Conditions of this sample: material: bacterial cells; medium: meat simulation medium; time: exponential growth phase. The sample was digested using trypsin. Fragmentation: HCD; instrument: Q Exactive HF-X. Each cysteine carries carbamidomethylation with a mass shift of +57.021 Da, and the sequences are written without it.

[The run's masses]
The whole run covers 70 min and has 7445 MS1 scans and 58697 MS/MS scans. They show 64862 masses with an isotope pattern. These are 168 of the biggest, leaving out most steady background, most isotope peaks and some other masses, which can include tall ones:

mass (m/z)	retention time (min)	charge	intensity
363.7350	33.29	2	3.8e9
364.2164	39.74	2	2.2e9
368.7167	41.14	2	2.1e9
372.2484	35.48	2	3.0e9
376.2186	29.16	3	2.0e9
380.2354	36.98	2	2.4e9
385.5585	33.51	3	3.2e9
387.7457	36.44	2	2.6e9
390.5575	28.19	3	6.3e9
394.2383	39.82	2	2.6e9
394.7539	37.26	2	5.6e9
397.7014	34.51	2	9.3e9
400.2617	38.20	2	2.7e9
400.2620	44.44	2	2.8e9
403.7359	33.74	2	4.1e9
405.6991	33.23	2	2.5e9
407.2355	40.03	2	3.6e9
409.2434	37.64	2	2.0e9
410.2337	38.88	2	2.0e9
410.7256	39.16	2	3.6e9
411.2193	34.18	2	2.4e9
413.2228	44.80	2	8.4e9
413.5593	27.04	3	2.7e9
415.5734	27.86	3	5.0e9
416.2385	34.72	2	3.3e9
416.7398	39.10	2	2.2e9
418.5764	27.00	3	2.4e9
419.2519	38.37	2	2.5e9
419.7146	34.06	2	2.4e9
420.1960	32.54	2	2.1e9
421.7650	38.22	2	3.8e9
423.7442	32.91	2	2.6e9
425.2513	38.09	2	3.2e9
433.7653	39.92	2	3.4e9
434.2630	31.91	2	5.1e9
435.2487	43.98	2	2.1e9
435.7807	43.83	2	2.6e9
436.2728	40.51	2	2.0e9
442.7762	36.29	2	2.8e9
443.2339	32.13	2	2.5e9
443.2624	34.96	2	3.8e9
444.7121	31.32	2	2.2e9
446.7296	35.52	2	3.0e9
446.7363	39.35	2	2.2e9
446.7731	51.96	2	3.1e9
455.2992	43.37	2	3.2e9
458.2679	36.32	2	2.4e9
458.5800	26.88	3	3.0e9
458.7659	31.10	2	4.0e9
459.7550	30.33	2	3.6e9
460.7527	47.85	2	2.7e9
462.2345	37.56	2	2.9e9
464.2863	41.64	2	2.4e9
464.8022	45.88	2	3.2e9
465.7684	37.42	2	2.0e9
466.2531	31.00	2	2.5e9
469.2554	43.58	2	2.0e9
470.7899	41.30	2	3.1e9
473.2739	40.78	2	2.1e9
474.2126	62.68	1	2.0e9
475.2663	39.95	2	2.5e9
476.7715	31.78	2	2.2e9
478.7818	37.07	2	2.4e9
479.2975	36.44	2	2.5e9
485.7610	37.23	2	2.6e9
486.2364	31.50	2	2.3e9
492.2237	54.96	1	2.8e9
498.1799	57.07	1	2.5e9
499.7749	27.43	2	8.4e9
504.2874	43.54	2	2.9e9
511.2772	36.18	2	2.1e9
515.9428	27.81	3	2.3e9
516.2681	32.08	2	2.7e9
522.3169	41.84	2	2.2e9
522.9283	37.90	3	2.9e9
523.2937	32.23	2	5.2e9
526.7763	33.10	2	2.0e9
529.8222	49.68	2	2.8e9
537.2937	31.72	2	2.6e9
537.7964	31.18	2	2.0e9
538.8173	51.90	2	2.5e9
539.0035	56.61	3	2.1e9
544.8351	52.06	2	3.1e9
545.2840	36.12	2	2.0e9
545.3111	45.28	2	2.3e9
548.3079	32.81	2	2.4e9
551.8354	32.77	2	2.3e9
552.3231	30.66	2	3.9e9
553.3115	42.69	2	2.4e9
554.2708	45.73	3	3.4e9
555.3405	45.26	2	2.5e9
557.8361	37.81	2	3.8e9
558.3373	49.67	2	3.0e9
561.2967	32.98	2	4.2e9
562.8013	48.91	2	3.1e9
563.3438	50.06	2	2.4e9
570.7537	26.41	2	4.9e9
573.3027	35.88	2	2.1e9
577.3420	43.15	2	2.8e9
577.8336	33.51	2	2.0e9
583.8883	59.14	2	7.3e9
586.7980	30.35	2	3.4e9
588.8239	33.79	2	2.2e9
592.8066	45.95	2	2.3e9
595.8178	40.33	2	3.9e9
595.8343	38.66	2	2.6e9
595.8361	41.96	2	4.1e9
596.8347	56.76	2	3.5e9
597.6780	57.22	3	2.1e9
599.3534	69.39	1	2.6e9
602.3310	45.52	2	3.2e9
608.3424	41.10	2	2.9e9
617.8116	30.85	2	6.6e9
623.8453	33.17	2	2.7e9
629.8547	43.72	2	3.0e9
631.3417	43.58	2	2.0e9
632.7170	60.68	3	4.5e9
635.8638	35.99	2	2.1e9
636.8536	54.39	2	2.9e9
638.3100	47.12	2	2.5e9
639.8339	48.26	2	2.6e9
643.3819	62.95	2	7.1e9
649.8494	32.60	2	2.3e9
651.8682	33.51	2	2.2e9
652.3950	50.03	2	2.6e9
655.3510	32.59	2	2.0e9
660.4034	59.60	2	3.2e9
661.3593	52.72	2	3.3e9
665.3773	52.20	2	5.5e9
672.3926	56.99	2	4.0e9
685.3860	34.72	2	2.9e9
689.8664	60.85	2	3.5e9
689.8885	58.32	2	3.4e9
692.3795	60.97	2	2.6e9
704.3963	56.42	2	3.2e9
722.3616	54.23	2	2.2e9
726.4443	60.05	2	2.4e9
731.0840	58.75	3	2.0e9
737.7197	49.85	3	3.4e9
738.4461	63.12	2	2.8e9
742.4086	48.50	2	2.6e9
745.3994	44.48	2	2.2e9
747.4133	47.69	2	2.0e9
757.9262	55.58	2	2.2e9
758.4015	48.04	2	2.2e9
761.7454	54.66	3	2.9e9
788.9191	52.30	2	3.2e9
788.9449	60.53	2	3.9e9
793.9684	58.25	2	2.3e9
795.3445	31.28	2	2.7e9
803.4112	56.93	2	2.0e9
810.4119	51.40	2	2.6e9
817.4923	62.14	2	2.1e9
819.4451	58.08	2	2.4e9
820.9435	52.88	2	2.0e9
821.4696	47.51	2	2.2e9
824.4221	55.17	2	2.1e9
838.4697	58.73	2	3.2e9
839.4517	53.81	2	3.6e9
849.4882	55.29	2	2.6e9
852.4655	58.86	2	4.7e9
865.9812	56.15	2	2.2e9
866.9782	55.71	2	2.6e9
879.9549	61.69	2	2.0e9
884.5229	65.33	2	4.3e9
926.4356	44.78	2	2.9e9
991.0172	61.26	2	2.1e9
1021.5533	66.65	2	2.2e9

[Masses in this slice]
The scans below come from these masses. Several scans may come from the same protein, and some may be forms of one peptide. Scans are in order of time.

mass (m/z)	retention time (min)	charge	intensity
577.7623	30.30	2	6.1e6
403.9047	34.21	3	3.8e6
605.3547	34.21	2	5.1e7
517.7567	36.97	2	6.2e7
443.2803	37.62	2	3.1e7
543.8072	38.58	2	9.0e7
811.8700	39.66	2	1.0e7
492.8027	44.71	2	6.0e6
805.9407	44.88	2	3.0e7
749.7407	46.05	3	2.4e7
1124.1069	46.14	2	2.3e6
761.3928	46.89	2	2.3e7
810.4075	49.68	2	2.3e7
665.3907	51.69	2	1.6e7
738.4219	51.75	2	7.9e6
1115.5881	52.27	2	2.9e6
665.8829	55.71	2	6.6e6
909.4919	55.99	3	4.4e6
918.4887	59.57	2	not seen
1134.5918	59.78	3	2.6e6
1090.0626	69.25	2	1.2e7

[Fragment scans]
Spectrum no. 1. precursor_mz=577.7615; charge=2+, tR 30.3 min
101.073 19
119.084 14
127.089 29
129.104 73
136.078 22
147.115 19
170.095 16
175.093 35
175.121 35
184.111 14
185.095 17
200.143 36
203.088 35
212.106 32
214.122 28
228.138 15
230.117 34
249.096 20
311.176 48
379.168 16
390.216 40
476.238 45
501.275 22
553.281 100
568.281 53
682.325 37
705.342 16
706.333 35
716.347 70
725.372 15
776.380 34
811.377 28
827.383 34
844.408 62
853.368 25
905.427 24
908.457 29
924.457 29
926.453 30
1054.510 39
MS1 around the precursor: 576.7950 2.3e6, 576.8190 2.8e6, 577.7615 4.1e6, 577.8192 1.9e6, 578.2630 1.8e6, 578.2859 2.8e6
Ions assigned:
mz,ion
175.093,a2
706.333,y6
203.088,b2
853.368,y7
147.115,y1
Peptide: AMVM[Oxidation]MNEQGK
Conf.: 0.55
Close rivals: AMVMM[Oxidation]NEQGK [0.35]
The site of the modification is ambiguous.
From: Replicative DNA helicase (dnaC, A0A1D2LGJ3)

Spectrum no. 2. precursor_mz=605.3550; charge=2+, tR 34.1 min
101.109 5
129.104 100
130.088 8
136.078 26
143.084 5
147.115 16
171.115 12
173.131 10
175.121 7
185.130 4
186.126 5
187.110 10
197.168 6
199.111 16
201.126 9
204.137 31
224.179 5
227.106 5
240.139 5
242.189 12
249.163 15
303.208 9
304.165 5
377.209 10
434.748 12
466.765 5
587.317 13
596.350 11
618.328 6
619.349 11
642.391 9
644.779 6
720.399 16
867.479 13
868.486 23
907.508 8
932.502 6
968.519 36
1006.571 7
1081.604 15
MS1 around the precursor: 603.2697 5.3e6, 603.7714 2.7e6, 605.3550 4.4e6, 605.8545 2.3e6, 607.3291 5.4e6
Ions assigned:
mz,ion
129.104,y1-18
968.519,y10
204.137,y2
147.115,y1
720.399,y8
1081.604,y11
242.189,b2
596.350,prec-18^2+
619.349,y7
187.110,y2-17
303.208,y3
130.088,y1-17
907.508,b9
1006.571,b10
101.109,a1
186.126,y2-18
224.179,b2-18
Peptide: KLTFTGSTAVGK
Conf.: 0.99
Close rivals: nothing close
From: Glutarate-semialdehyde dehydrogenase DavD (Ortholog succinate-semialdehyde dehydrogenase, gene gabD) (davD, A0A2X0R7P5)

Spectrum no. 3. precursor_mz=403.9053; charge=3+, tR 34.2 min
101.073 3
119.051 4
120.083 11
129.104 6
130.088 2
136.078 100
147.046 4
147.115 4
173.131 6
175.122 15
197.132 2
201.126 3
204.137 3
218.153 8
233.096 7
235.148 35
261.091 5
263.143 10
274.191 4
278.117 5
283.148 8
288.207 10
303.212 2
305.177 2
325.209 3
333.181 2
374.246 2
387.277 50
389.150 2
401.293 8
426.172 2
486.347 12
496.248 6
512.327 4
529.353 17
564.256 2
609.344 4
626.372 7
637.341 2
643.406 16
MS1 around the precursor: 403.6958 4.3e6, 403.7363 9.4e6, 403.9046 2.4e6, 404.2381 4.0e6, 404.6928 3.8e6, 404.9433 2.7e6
Ions assigned:
mz,ion
120.083,imm. F
147.115,y1
204.137,y2
130.088,y1-17
374.246,y4
Peptide: KLTFTGSTAVGK
Conf.: 0.90
Close rivals: nothing close
From: Glutarate-semialdehyde dehydrogenase DavD (Ortholog succinate-semialdehyde dehydrogenase, gene gabD) (davD, A0A2X0R7P5)

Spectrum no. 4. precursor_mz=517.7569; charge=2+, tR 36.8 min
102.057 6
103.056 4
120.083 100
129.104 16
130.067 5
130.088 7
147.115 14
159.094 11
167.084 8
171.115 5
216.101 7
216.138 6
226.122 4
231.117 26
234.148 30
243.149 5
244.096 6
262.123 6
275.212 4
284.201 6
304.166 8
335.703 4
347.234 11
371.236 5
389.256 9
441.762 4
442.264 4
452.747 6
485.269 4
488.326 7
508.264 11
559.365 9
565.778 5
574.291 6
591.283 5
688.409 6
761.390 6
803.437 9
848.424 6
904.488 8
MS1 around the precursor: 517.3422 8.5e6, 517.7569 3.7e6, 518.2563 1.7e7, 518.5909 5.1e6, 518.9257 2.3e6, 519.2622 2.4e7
Ions assigned:
mz,ion
159.094,imm. W
304.166,y2
761.390,y7
848.424,y8
591.283,y5
Peptide: WSGLTADER
Conf.: 0.90
Close rivals: nothing close
From: Glutarate-semialdehyde dehydrogenase DavD (Ortholog succinate-semialdehyde dehydrogenase, gene gabD) (davD, A0A2X0R7P5)

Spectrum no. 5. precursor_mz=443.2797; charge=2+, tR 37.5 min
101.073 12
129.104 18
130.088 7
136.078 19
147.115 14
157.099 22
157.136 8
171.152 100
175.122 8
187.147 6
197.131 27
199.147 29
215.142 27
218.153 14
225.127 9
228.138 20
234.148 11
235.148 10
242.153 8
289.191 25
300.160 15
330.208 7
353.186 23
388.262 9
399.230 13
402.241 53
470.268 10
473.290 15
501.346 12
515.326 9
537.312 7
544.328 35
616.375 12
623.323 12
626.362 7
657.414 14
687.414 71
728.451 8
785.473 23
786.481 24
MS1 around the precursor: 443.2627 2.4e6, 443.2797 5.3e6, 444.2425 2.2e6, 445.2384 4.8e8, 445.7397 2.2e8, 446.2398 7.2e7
Ions assigned:
mz,ion
171.152,a2
687.414,y7
199.147,b2
289.191,y3
786.481,y8
129.104,y1-18
300.160,internal ADL
147.115,y1
218.153,y2
399.230,internal VADL
501.346,y5
616.375,y6
388.262,y4
242.153,internal VAA
130.088,y1-17
Peptide: VVADLVAAK
Conf.: 0.99
Close rivals: nothing close
From: Glutarate-semialdehyde dehydrogenase DavD (Ortholog succinate-semialdehyde dehydrogenase, gene gabD) (davD, A0A2X0R7P5)

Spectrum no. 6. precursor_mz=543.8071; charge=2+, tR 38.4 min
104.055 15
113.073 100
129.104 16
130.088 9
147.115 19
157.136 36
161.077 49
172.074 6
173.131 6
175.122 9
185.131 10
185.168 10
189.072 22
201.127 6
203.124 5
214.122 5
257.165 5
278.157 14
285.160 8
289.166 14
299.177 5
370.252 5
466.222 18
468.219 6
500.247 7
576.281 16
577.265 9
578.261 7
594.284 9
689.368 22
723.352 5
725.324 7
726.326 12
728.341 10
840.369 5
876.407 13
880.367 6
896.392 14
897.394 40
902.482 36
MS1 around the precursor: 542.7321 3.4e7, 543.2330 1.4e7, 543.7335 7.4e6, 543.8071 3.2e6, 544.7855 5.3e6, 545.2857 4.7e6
Ions assigned:
mz,ion
902.482,y9
157.136,a2
689.368,y6
576.281,y5
289.166,y2
185.131,b2
175.122,y1
214.122,internal GGV
299.177,b4
Peptide: AIGGVLTADNR
Conf.: 0.99
Close rivals: nothing close
From: Glutarate-semialdehyde dehydrogenase DavD (Ortholog succinate-semialdehyde dehydrogenase, gene gabD) (davD, A0A2X0R7P5)
Probable second peptide in the scan: GMGNMQGMMK/2 at m/z 542.73, with y1 147.115, b2 189.072, y2 278.157, y4 466.222, y5 594.284, y6 725.324, y8 896.392

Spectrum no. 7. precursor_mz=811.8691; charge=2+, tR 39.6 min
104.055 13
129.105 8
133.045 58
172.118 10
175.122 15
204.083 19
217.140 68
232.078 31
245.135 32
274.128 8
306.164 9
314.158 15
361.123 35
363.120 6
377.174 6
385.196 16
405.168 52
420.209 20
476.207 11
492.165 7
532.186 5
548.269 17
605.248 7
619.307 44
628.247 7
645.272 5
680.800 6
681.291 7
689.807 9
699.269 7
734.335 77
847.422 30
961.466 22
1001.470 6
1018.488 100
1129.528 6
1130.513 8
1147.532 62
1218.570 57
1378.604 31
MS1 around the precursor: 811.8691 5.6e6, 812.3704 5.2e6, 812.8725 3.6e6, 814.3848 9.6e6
Ions assigned:
mz,ion
1018.488,y9
734.335,y6
217.140,a2
1147.532,y10
133.045,imm. C(cam)
1218.570,y11
405.168,b3
619.307,y5
361.123,internal CAE
245.135,b2
232.078,internal CA
1378.604,y12
847.422,y7
961.466,y8
420.209,y3
204.083,internal CA-28
548.269,y4
175.122,y1
104.055,imm. M
476.207,b4
689.807,y12^2+
306.164,y2
274.128,internal LC
1130.513,y10-17
605.248,b5
681.291,y12-17^2+
1001.470,y9-17
377.174,a3
1129.528,y10-18
680.800,y12-18^2+
Peptide: MLCAEGNIDAQNMR
Conf.: 0.99
Close rivals: nothing close
From: Replicative DNA helicase (dnaC, A0A1D2LGJ3)

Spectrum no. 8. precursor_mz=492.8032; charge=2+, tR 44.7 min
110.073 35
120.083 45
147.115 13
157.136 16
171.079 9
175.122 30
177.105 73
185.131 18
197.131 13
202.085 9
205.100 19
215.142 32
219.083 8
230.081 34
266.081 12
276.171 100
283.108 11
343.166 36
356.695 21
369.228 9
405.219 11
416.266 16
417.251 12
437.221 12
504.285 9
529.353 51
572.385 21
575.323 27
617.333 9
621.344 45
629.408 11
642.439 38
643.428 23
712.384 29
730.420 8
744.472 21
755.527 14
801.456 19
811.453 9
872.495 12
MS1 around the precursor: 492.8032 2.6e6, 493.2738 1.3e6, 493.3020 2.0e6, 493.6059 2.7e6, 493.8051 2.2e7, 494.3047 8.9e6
Ions assigned:
mz,ion
529.353,y5
642.439,y6
343.166,b3
230.081,b2
175.122,y1
416.266,y4
755.527,y7
202.085,a2
Peptide: NDLIIVAAR
Conf.: 0.99
Close rivals: nothing close
From: Replicative DNA helicase (dnaC, A0A1D2LGJ3)

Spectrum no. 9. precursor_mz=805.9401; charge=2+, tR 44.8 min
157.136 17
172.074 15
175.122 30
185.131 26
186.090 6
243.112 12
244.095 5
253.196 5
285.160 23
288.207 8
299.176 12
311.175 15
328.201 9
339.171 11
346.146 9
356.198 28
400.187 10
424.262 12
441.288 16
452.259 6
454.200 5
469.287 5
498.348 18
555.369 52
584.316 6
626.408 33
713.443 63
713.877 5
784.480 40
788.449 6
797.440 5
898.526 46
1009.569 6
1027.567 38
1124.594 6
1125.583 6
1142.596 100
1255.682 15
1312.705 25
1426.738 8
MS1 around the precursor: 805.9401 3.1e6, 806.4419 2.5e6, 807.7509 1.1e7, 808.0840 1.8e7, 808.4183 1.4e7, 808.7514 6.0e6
Ions assigned:
mz,ion
1142.596,y11
713.443,y7
555.369,y5
898.526,y9
784.480,y8
1027.567,y10
626.408,y6
175.122,y1
356.198,b4
185.131,b2
1312.705,y13
285.160,internal NGL
498.348,y4
157.136,a2
441.288,a5
1255.682,y12
172.074,internal NG
299.176,b3
243.112,internal ANG
339.171,b4-17
400.187,internal NGLD
328.201,a4
1426.738,y14
288.207,y2
1124.594,y11-18
452.259,b5-17
584.316,b6
186.090,internal AN
469.287,b5
713.877,y14^2+
244.095,internal EN
Peptide: IANGLDENASAGPLIR
Conf.: 0.99
Close rivals: nothing close
From: Glutarate-semialdehyde dehydrogenase DavD (Ortholog succinate-semialdehyde dehydrogenase, gene gabD) (davD, A0A2X0R7P5)

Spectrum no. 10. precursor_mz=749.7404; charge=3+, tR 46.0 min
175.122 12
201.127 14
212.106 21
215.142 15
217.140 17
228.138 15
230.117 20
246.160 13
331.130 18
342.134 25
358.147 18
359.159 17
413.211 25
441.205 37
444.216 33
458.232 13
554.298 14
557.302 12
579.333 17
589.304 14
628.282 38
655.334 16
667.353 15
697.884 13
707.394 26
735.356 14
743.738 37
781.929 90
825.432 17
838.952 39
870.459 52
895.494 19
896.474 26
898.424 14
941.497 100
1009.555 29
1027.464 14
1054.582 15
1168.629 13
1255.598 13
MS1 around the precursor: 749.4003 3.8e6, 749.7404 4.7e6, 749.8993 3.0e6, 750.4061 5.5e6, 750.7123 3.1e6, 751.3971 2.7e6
Ions assigned:
mz,ion
781.929,y16^2+
838.952,y17^2+
441.205,b4-17
743.738,prec-18^3+
1009.555,y10
896.474,y9
342.134,b3-17
212.106,b2-18
230.117,b2
895.494,y18^2+
825.432,y8
359.159,b3
228.138,internal IN
667.353,b6-18
554.298,internal PATGQV
589.304,y6
458.232,b4
697.884,y14^2+
Peptide: QTEVINPATGQVIAHVANAGEK
Conf.: 0.90
Close rivals: nothing close
From: Glutarate-semialdehyde dehydrogenase DavD (Ortholog succinate-semialdehyde dehydrogenase, gene gabD) (davD, A0A2X0R7P5)
Probable second peptide in the scan: ISENIAYQYAVAR/2 at m/z 749.40, with y1 175.122, b2 201.127, y2 246.160, b4 444.216, b5 557.302, y5 579.333, y6 707.394, y7 870.459, y8 941.497, y9 1054.582, y10 1168.629

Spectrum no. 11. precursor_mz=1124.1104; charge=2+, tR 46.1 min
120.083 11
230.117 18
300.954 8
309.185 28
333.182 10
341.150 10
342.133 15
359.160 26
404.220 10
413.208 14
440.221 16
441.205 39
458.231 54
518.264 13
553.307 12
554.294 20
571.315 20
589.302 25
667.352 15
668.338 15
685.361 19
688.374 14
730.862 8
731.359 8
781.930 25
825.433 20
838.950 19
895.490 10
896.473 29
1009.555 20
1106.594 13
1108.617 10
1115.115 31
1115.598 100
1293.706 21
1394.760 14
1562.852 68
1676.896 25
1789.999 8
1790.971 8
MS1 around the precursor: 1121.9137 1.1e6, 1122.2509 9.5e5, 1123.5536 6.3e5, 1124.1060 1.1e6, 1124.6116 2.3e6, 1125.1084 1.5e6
The same neutral mass as scan 10, at another charge and at about the same time. The peaks in common include scan 10's b4, y6, y8, y9, y10, y16^2+, y17^2+ and y18^2+.
Ions assigned:
mz,ion
1115.598,prec-17^2+
1562.852,y16
458.231,b4
441.205,b4-17
896.473,y9
359.160,b3
781.930,y16^2+
1676.896,y17
589.302,y6
1293.706,y13
571.315,b5
825.433,y8
554.294,b5-17
1009.555,y10
685.361,b6
838.950,y17^2+
230.117,b2
440.221,b4-18
668.338,b6-17
667.352,b6-18
342.133,b3-17
1394.760,y14
688.374,y7
518.264,y5
553.307,b5-18
333.182,y3
341.150,b3-18
895.490,y18^2+
1108.617,y11
404.220,y4
Peptide: QTEVINPATGQVIAHVANAGEK
Conf.: 0.99
Close rivals: nothing close
From: Glutarate-semialdehyde dehydrogenase DavD (Ortholog succinate-semialdehyde dehydrogenase, gene gabD) (davD, A0A2X0R7P5)

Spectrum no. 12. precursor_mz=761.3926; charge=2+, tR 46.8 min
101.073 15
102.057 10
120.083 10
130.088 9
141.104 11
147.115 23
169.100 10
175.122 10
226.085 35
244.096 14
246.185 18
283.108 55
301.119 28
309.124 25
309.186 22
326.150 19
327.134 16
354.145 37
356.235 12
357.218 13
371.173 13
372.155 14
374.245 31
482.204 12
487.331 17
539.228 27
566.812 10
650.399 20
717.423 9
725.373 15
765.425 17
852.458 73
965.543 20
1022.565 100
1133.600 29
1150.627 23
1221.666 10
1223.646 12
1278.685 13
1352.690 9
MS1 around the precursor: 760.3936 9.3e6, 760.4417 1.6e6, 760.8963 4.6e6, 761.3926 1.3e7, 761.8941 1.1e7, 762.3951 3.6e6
Ions assigned:
mz,ion
1022.565,y9
852.458,y7
283.108,b3-18
354.145,b4-18
226.085,b2-18
374.245,y3
1133.600,y10-17
301.119,b3
539.228,b6-18
147.115,y1
1150.627,y10
650.399,y5
965.543,y8
246.185,y2
765.425,y6
487.331,y4
101.073,imm. Q
372.155,b4
244.096,b2
1278.685,y12
357.218,y3-17
371.173,internal NGAQ
356.235,y3-18
482.204,b5-18
566.812,y10-18^2+
1221.666,y11
102.057,a1
130.088,y1-17
Peptide: ENGAQGLSDYIQVK
Conf.: 0.99
Close rivals: nothing close
From: Glutarate-semialdehyde dehydrogenase DavD (Ortholog succinate-semialdehyde dehydrogenase, gene gabD) (davD, A0A2X0R7P5)

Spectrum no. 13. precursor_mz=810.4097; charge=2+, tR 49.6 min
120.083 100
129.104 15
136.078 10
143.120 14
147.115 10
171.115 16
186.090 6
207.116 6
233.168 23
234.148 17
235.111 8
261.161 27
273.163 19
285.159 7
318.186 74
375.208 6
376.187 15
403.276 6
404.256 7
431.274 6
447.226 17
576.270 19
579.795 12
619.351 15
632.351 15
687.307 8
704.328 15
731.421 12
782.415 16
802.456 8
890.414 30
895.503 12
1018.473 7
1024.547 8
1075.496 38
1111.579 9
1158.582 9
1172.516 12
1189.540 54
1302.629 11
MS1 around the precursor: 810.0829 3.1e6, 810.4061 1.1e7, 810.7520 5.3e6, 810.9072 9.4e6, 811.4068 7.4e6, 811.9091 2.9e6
Ions assigned:
mz,ion
120.083,imm. F
318.186,b3
1189.540,y11
1075.496,y10
890.414,y8
261.161,y3
576.270,y6
447.226,y5
171.115,b2
376.187,y4
704.328,y7
129.104,y1-18
143.120,a2
1172.516,y11-17
1302.629,y12
147.115,y1
687.307,y7-17
285.159,internal ING
1018.473,y9
403.276,a4
186.090,internal GQ
375.208,internal FIN
431.274,b4
Peptide: GLFINGQWQEADGGK
Conf.: 0.99
Close rivals: nothing close
From: Glutarate-semialdehyde dehydrogenase DavD (Ortholog succinate-semialdehyde dehydrogenase, gene gabD) (davD, A0A2X0R7P5)
Probable second peptide in the scan: KFDAAVVANADNTSELYSQAVSK/3 at m/z 810.08, with y2 234.148, y4 404.256, y6 619.351, b6 632.351, b7 731.421, y7 782.415, b8 802.456, y8 895.503, y9 1024.547, y10 1111.579

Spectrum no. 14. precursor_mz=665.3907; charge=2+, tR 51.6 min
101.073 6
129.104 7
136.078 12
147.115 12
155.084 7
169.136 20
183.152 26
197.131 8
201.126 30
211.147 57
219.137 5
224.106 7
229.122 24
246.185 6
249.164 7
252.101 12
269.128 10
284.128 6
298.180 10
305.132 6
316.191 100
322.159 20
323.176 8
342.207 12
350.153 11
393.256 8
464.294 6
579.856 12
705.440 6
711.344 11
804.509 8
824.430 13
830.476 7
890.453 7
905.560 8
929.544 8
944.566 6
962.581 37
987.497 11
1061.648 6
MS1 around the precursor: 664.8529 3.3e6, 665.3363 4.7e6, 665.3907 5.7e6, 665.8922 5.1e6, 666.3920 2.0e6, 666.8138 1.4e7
Ions assigned:
mz,ion
962.581,y9
579.856,y11^2+
252.101,b3-17
147.115,y1
269.128,b3
804.509,y7
393.256,y3
905.560,y8
129.104,y1-18
705.440,y6
1061.648,y10
246.185,y2
101.073,imm. Q
464.294,y4
944.566,y9-18
Peptide: NGPVGTVQLAFVK
Conf.: 0.99
Close rivals: nothing close
From: Replicative DNA helicase (dnaC, A0A1D2LGJ3)

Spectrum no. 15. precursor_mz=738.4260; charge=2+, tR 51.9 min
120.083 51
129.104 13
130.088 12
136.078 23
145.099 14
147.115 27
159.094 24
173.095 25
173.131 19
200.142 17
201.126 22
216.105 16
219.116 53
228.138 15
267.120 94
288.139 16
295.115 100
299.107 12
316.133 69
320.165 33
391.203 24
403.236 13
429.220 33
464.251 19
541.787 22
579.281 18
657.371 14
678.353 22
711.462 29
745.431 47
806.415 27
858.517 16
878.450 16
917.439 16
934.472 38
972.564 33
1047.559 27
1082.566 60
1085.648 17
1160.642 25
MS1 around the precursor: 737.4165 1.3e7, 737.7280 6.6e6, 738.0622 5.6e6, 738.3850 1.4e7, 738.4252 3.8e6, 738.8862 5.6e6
Ions assigned:
mz,ion
120.083,imm. F
745.431,y7
320.165,b3
972.564,y9
147.115,y1
173.095,b2
391.203,b4
1085.648,y10
858.517,y8
657.371,y6-17
145.099,a2
129.104,y1-18
130.088,y1-17
Peptide: TAFALNIAQNTAIK
Conf.: 0.99
Close rivals: nothing close
From: Replicative DNA helicase (dnaC, A0A1D2LGJ3)

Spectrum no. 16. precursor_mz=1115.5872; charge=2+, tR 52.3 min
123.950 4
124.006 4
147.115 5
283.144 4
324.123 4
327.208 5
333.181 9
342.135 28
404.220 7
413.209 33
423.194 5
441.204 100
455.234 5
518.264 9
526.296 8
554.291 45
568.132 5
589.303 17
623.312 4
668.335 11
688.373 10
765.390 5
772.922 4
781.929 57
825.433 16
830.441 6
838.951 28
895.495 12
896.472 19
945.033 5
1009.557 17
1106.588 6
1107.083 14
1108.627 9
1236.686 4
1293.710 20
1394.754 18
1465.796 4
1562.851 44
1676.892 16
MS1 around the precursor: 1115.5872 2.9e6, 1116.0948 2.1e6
Against scan 10, this peptide measures about 17.04 Da lighter. The peaks in common include scan 10's y6, y8, y9, y10, y16^2+, y17^2+ and y18^2+.
Ions assigned:
mz,ion
441.204,b4
781.929,y16^2+
554.291,b5
1562.851,y16
413.209,a4
342.135,b3
838.951,y17^2+
1293.710,y13
896.472,y9
1394.754,y14
589.303,y6
1009.557,y10
1676.892,y17
825.433,y8
1107.083,prec-17^2+
895.495,y18^2+
668.335,b6
688.373,y7
1108.627,y11
518.264,y5
333.181,y3
526.296,a5
404.220,y4
1106.588,prec-18^2+
830.441,y17-17^2+
147.115,y1
455.234,internal PATGQ
327.208,internal VIN
765.390,b7
945.033,y19^2+
423.194,b4-18
324.123,b3-18
1236.686,y12
1465.796,y15
283.144,internal NPA
772.922,y16-18^2+
Peptide: [Gln->pyro-Glu]-QTEVINPATGQVIAHVANAGEK
Conf.: 0.90
Close rivals: nothing close
From: Glutarate-semialdehyde dehydrogenase DavD (Ortholog succinate-semialdehyde dehydrogenase, gene gabD) (davD, A0A2X0R7P5)

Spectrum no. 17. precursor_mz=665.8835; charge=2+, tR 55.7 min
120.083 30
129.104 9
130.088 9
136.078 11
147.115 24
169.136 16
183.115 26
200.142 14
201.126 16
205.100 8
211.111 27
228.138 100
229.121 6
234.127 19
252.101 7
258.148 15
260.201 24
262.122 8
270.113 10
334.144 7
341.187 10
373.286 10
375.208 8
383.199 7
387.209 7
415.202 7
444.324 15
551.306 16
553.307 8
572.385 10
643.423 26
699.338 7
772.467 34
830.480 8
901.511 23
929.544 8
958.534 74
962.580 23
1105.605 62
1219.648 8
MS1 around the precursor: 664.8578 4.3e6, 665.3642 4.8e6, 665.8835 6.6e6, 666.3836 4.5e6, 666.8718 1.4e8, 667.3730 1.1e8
Ions assigned:
mz,ion
120.083,imm. F
147.115,y1
962.580,y9
270.113,b3
130.088,y1-17
252.101,b3-18
Peptide: N[Deamidated]GPVGTVQLAFVK
Conf.: 0.40
Close rivals: nothing close
From: Replicative DNA helicase (dnaC, A0A1D2LGJ3), if the peptide is right

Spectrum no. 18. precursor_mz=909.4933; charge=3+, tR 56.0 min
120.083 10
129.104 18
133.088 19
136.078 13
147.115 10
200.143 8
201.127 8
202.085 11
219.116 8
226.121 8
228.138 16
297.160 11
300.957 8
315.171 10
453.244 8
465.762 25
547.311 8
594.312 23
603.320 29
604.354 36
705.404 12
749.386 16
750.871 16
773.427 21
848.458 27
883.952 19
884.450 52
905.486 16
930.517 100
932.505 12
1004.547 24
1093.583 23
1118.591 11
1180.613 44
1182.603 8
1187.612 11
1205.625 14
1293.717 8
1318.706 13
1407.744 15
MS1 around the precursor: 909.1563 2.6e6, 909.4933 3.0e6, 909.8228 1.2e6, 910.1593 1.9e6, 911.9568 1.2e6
Ions assigned:
mz,ion
930.517,y9
1180.613,y11
604.354,y6
603.320,b11^2+
848.458,b7
465.762,y9^2+
1004.547,b9
1093.583,y10
594.312,b11-18^2+
773.427,b14^2+
129.104,y1-18
228.138,internal IN
749.386,b6
905.486,b8
1407.744,y13
1205.625,b11
136.078,imm. Y
1318.706,b12
705.404,y7
297.160,internal NSI-18
1187.612,b11-18
1118.591,b10
202.085,internal NS
147.115,y1
315.171,internal NSI
120.083,imm. F
453.244,b8^2+
226.121,internal PQ
201.127,internal SI
200.143,internal IN-28
Peptide: RLQYGMVGVNSINISYPQTPFGGVK via the M+1 peak
Conf.: 0.99
Close rivals: nothing close
From: Glutarate-semialdehyde dehydrogenase DavD (Ortholog succinate-semialdehyde dehydrogenase, gene gabD) (davD, A0A2X0R7P5)

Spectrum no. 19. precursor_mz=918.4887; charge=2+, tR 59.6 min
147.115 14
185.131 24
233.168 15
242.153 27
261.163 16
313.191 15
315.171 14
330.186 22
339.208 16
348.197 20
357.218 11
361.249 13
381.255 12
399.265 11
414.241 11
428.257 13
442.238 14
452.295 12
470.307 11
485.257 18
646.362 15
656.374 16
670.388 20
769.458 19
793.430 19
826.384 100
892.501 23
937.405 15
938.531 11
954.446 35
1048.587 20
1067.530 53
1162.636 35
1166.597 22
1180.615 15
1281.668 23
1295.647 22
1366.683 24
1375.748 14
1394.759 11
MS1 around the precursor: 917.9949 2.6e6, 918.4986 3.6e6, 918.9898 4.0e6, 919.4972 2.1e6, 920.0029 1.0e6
Ions assigned:
mz,ion
826.384,y6
1067.530,y8
954.446,y7
242.153,internal LQ
1366.683,y11
185.131,b2
1295.647,y10
1166.597,y9
670.388,b7
769.458,b8
485.257,y3
339.208,internal LQP
381.255,b4-18
452.295,b5-18
399.265,b4
357.218,internal ITAA
470.307,b5
Peptide: ALITAAEVLQPEDFYR
Conf.: 0.99
Close rivals: nothing close
From: Replicative DNA helicase (dnaC, A0A1D2LGJ3)

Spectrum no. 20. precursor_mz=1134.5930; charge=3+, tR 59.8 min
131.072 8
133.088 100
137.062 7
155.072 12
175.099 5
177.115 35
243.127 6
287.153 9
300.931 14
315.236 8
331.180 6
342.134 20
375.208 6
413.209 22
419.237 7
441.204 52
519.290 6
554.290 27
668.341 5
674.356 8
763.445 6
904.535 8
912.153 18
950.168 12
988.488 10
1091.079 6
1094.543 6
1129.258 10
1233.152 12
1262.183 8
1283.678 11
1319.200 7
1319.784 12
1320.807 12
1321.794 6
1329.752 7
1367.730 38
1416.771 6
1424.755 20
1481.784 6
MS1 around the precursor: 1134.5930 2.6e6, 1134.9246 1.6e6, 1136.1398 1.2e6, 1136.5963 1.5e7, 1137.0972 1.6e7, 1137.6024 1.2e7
Compared with scan 16, this peptide measures about 1171.60 Da heavier. Recurring here: scan 16's b3, b4, b5 and b6. Shifted by that mass, divided by the ion's charge: scan 16's y16^2+ to 1367.730 (y27^2+ here), y17^2+ to 1424.755 (y28^2+ here).
Ions assigned:
mz,ion
441.204,b4
1367.730,y27^2+
554.290,b5
413.209,a4
1424.755,y28^2+
342.134,b3
1233.152,y24^2+
1283.678,y25^2+
1319.200,y26^2+
519.290,y5
1091.079,y21^2+
668.341,b6
Peptide: [Gln->pyro-Glu]-QTEVINPATGQVIAHVANAGEKETEQAITAAEK
Conf.: 0.90
Close rivals: nothing close
From: Glutarate-semialdehyde dehydrogenase DavD (Ortholog succinate-semialdehyde dehydrogenase, gene gabD) (davD, A0A2X0R7P5)

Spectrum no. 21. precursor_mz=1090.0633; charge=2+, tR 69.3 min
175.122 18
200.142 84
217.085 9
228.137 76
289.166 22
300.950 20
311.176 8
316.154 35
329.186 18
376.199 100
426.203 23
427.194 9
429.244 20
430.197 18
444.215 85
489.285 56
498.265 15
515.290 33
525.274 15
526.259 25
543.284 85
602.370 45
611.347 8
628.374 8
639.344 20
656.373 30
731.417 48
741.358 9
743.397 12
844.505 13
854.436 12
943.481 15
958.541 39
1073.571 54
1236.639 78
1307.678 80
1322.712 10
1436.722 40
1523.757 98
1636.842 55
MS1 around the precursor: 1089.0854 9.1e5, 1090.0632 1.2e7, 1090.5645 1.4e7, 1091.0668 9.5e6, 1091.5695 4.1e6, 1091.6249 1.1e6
Ions assigned:
mz,ion
376.199,y3
1523.757,y13
444.215,b4
543.284,b5
200.142,a2
1307.678,y11
1236.639,y10
228.137,b2
489.285,y4
1636.842,y14
1073.571,y9
731.417,y6
602.370,y5
1436.722,y12
958.541,y8
316.154,internal TDV
515.290,a5
656.373,b6
526.259,b5-17
426.203,b4-18
289.166,y2
639.344,b6-17
429.244,internal ITDV
329.186,b3
175.122,y1
943.481,b9
525.274,b5-18
844.505,y7
743.397,b7
854.436,b8-18
217.085,internal TD
311.176,b3-18
628.374,a6
Peptide: NITDVLSEAYDNIELLSNR
Conf.: 0.99
Close rivals: nothing close
From: Replicative DNA helicase (dnaC, A0A1D2LGJ3)

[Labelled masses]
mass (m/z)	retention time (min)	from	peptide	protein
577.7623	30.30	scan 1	AMVM[Oxidation]MNEQGK (site uncertain)	dnaC
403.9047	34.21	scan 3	KLTFTGSTAVGK	davD
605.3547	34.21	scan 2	KLTFTGSTAVGK	davD
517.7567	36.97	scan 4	WSGLTADER	davD
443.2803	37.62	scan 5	VVADLVAAK	davD
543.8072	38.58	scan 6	AIGGVLTADNR	davD
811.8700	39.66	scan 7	MLCAEGNIDAQNMR	dnaC
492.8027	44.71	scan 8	NDLIIVAAR	dnaC
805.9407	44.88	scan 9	IANGLDENASAGPLIR	davD
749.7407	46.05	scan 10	QTEVINPATGQVIAHVANAGEK	davD
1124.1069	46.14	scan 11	QTEVINPATGQVIAHVANAGEK	davD
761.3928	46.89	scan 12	ENGAQGLSDYIQVK	davD
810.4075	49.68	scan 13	GLFINGQWQEADGGK	davD
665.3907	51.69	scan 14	NGPVGTVQLAFVK	dnaC
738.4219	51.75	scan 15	TAFALNIAQNTAIK	dnaC
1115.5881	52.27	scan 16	[Gln->pyro-Glu]-QTEVINPATGQVIAHVANAGEK	davD
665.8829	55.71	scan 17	N[Deamidated]GPVGTVQLAFVK (only a guess)	dnaC, if the peptide is right
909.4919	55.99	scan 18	RLQYGMVGVNSINISYPQTPFGGVK via the M+1 peak	davD
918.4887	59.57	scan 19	ALITAAEVLQPEDFYR	dnaC
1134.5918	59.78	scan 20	[Gln->pyro-Glu]-QTEVINPATGQVIAHVANAGEKETEQAITAAEK	davD
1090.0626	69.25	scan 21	NITDVLSEAYDNIELLSNR	dnaC

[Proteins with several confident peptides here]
- Scans 1, 7, 8, 14, 15, 19 and 21: 7 peptides of Replicative DNA helicase (dnaC, A0A1D2LGJ3). These scans cover residues 28-43, 52-61, 159-177, 201-209, 215-228, 249-262 and 422-434 of its 454 residues. Scan 17 may belong here too.
- Scans 2, 3, 4, 5, 6, 9, 10, 11, 12, 13, 16, 18 and 20: 10 peptides of Glutarate-semialdehyde dehydrogenase DavD (Ortholog succinate-semialdehyde dehydrogenase, gene gabD) (davD, A0A2X0R7P5). These scans cover residues 16-63, 68-76, 218-228, 231-242, 276-284, 321-336, 439-463 and 470-483 of its 491 residues.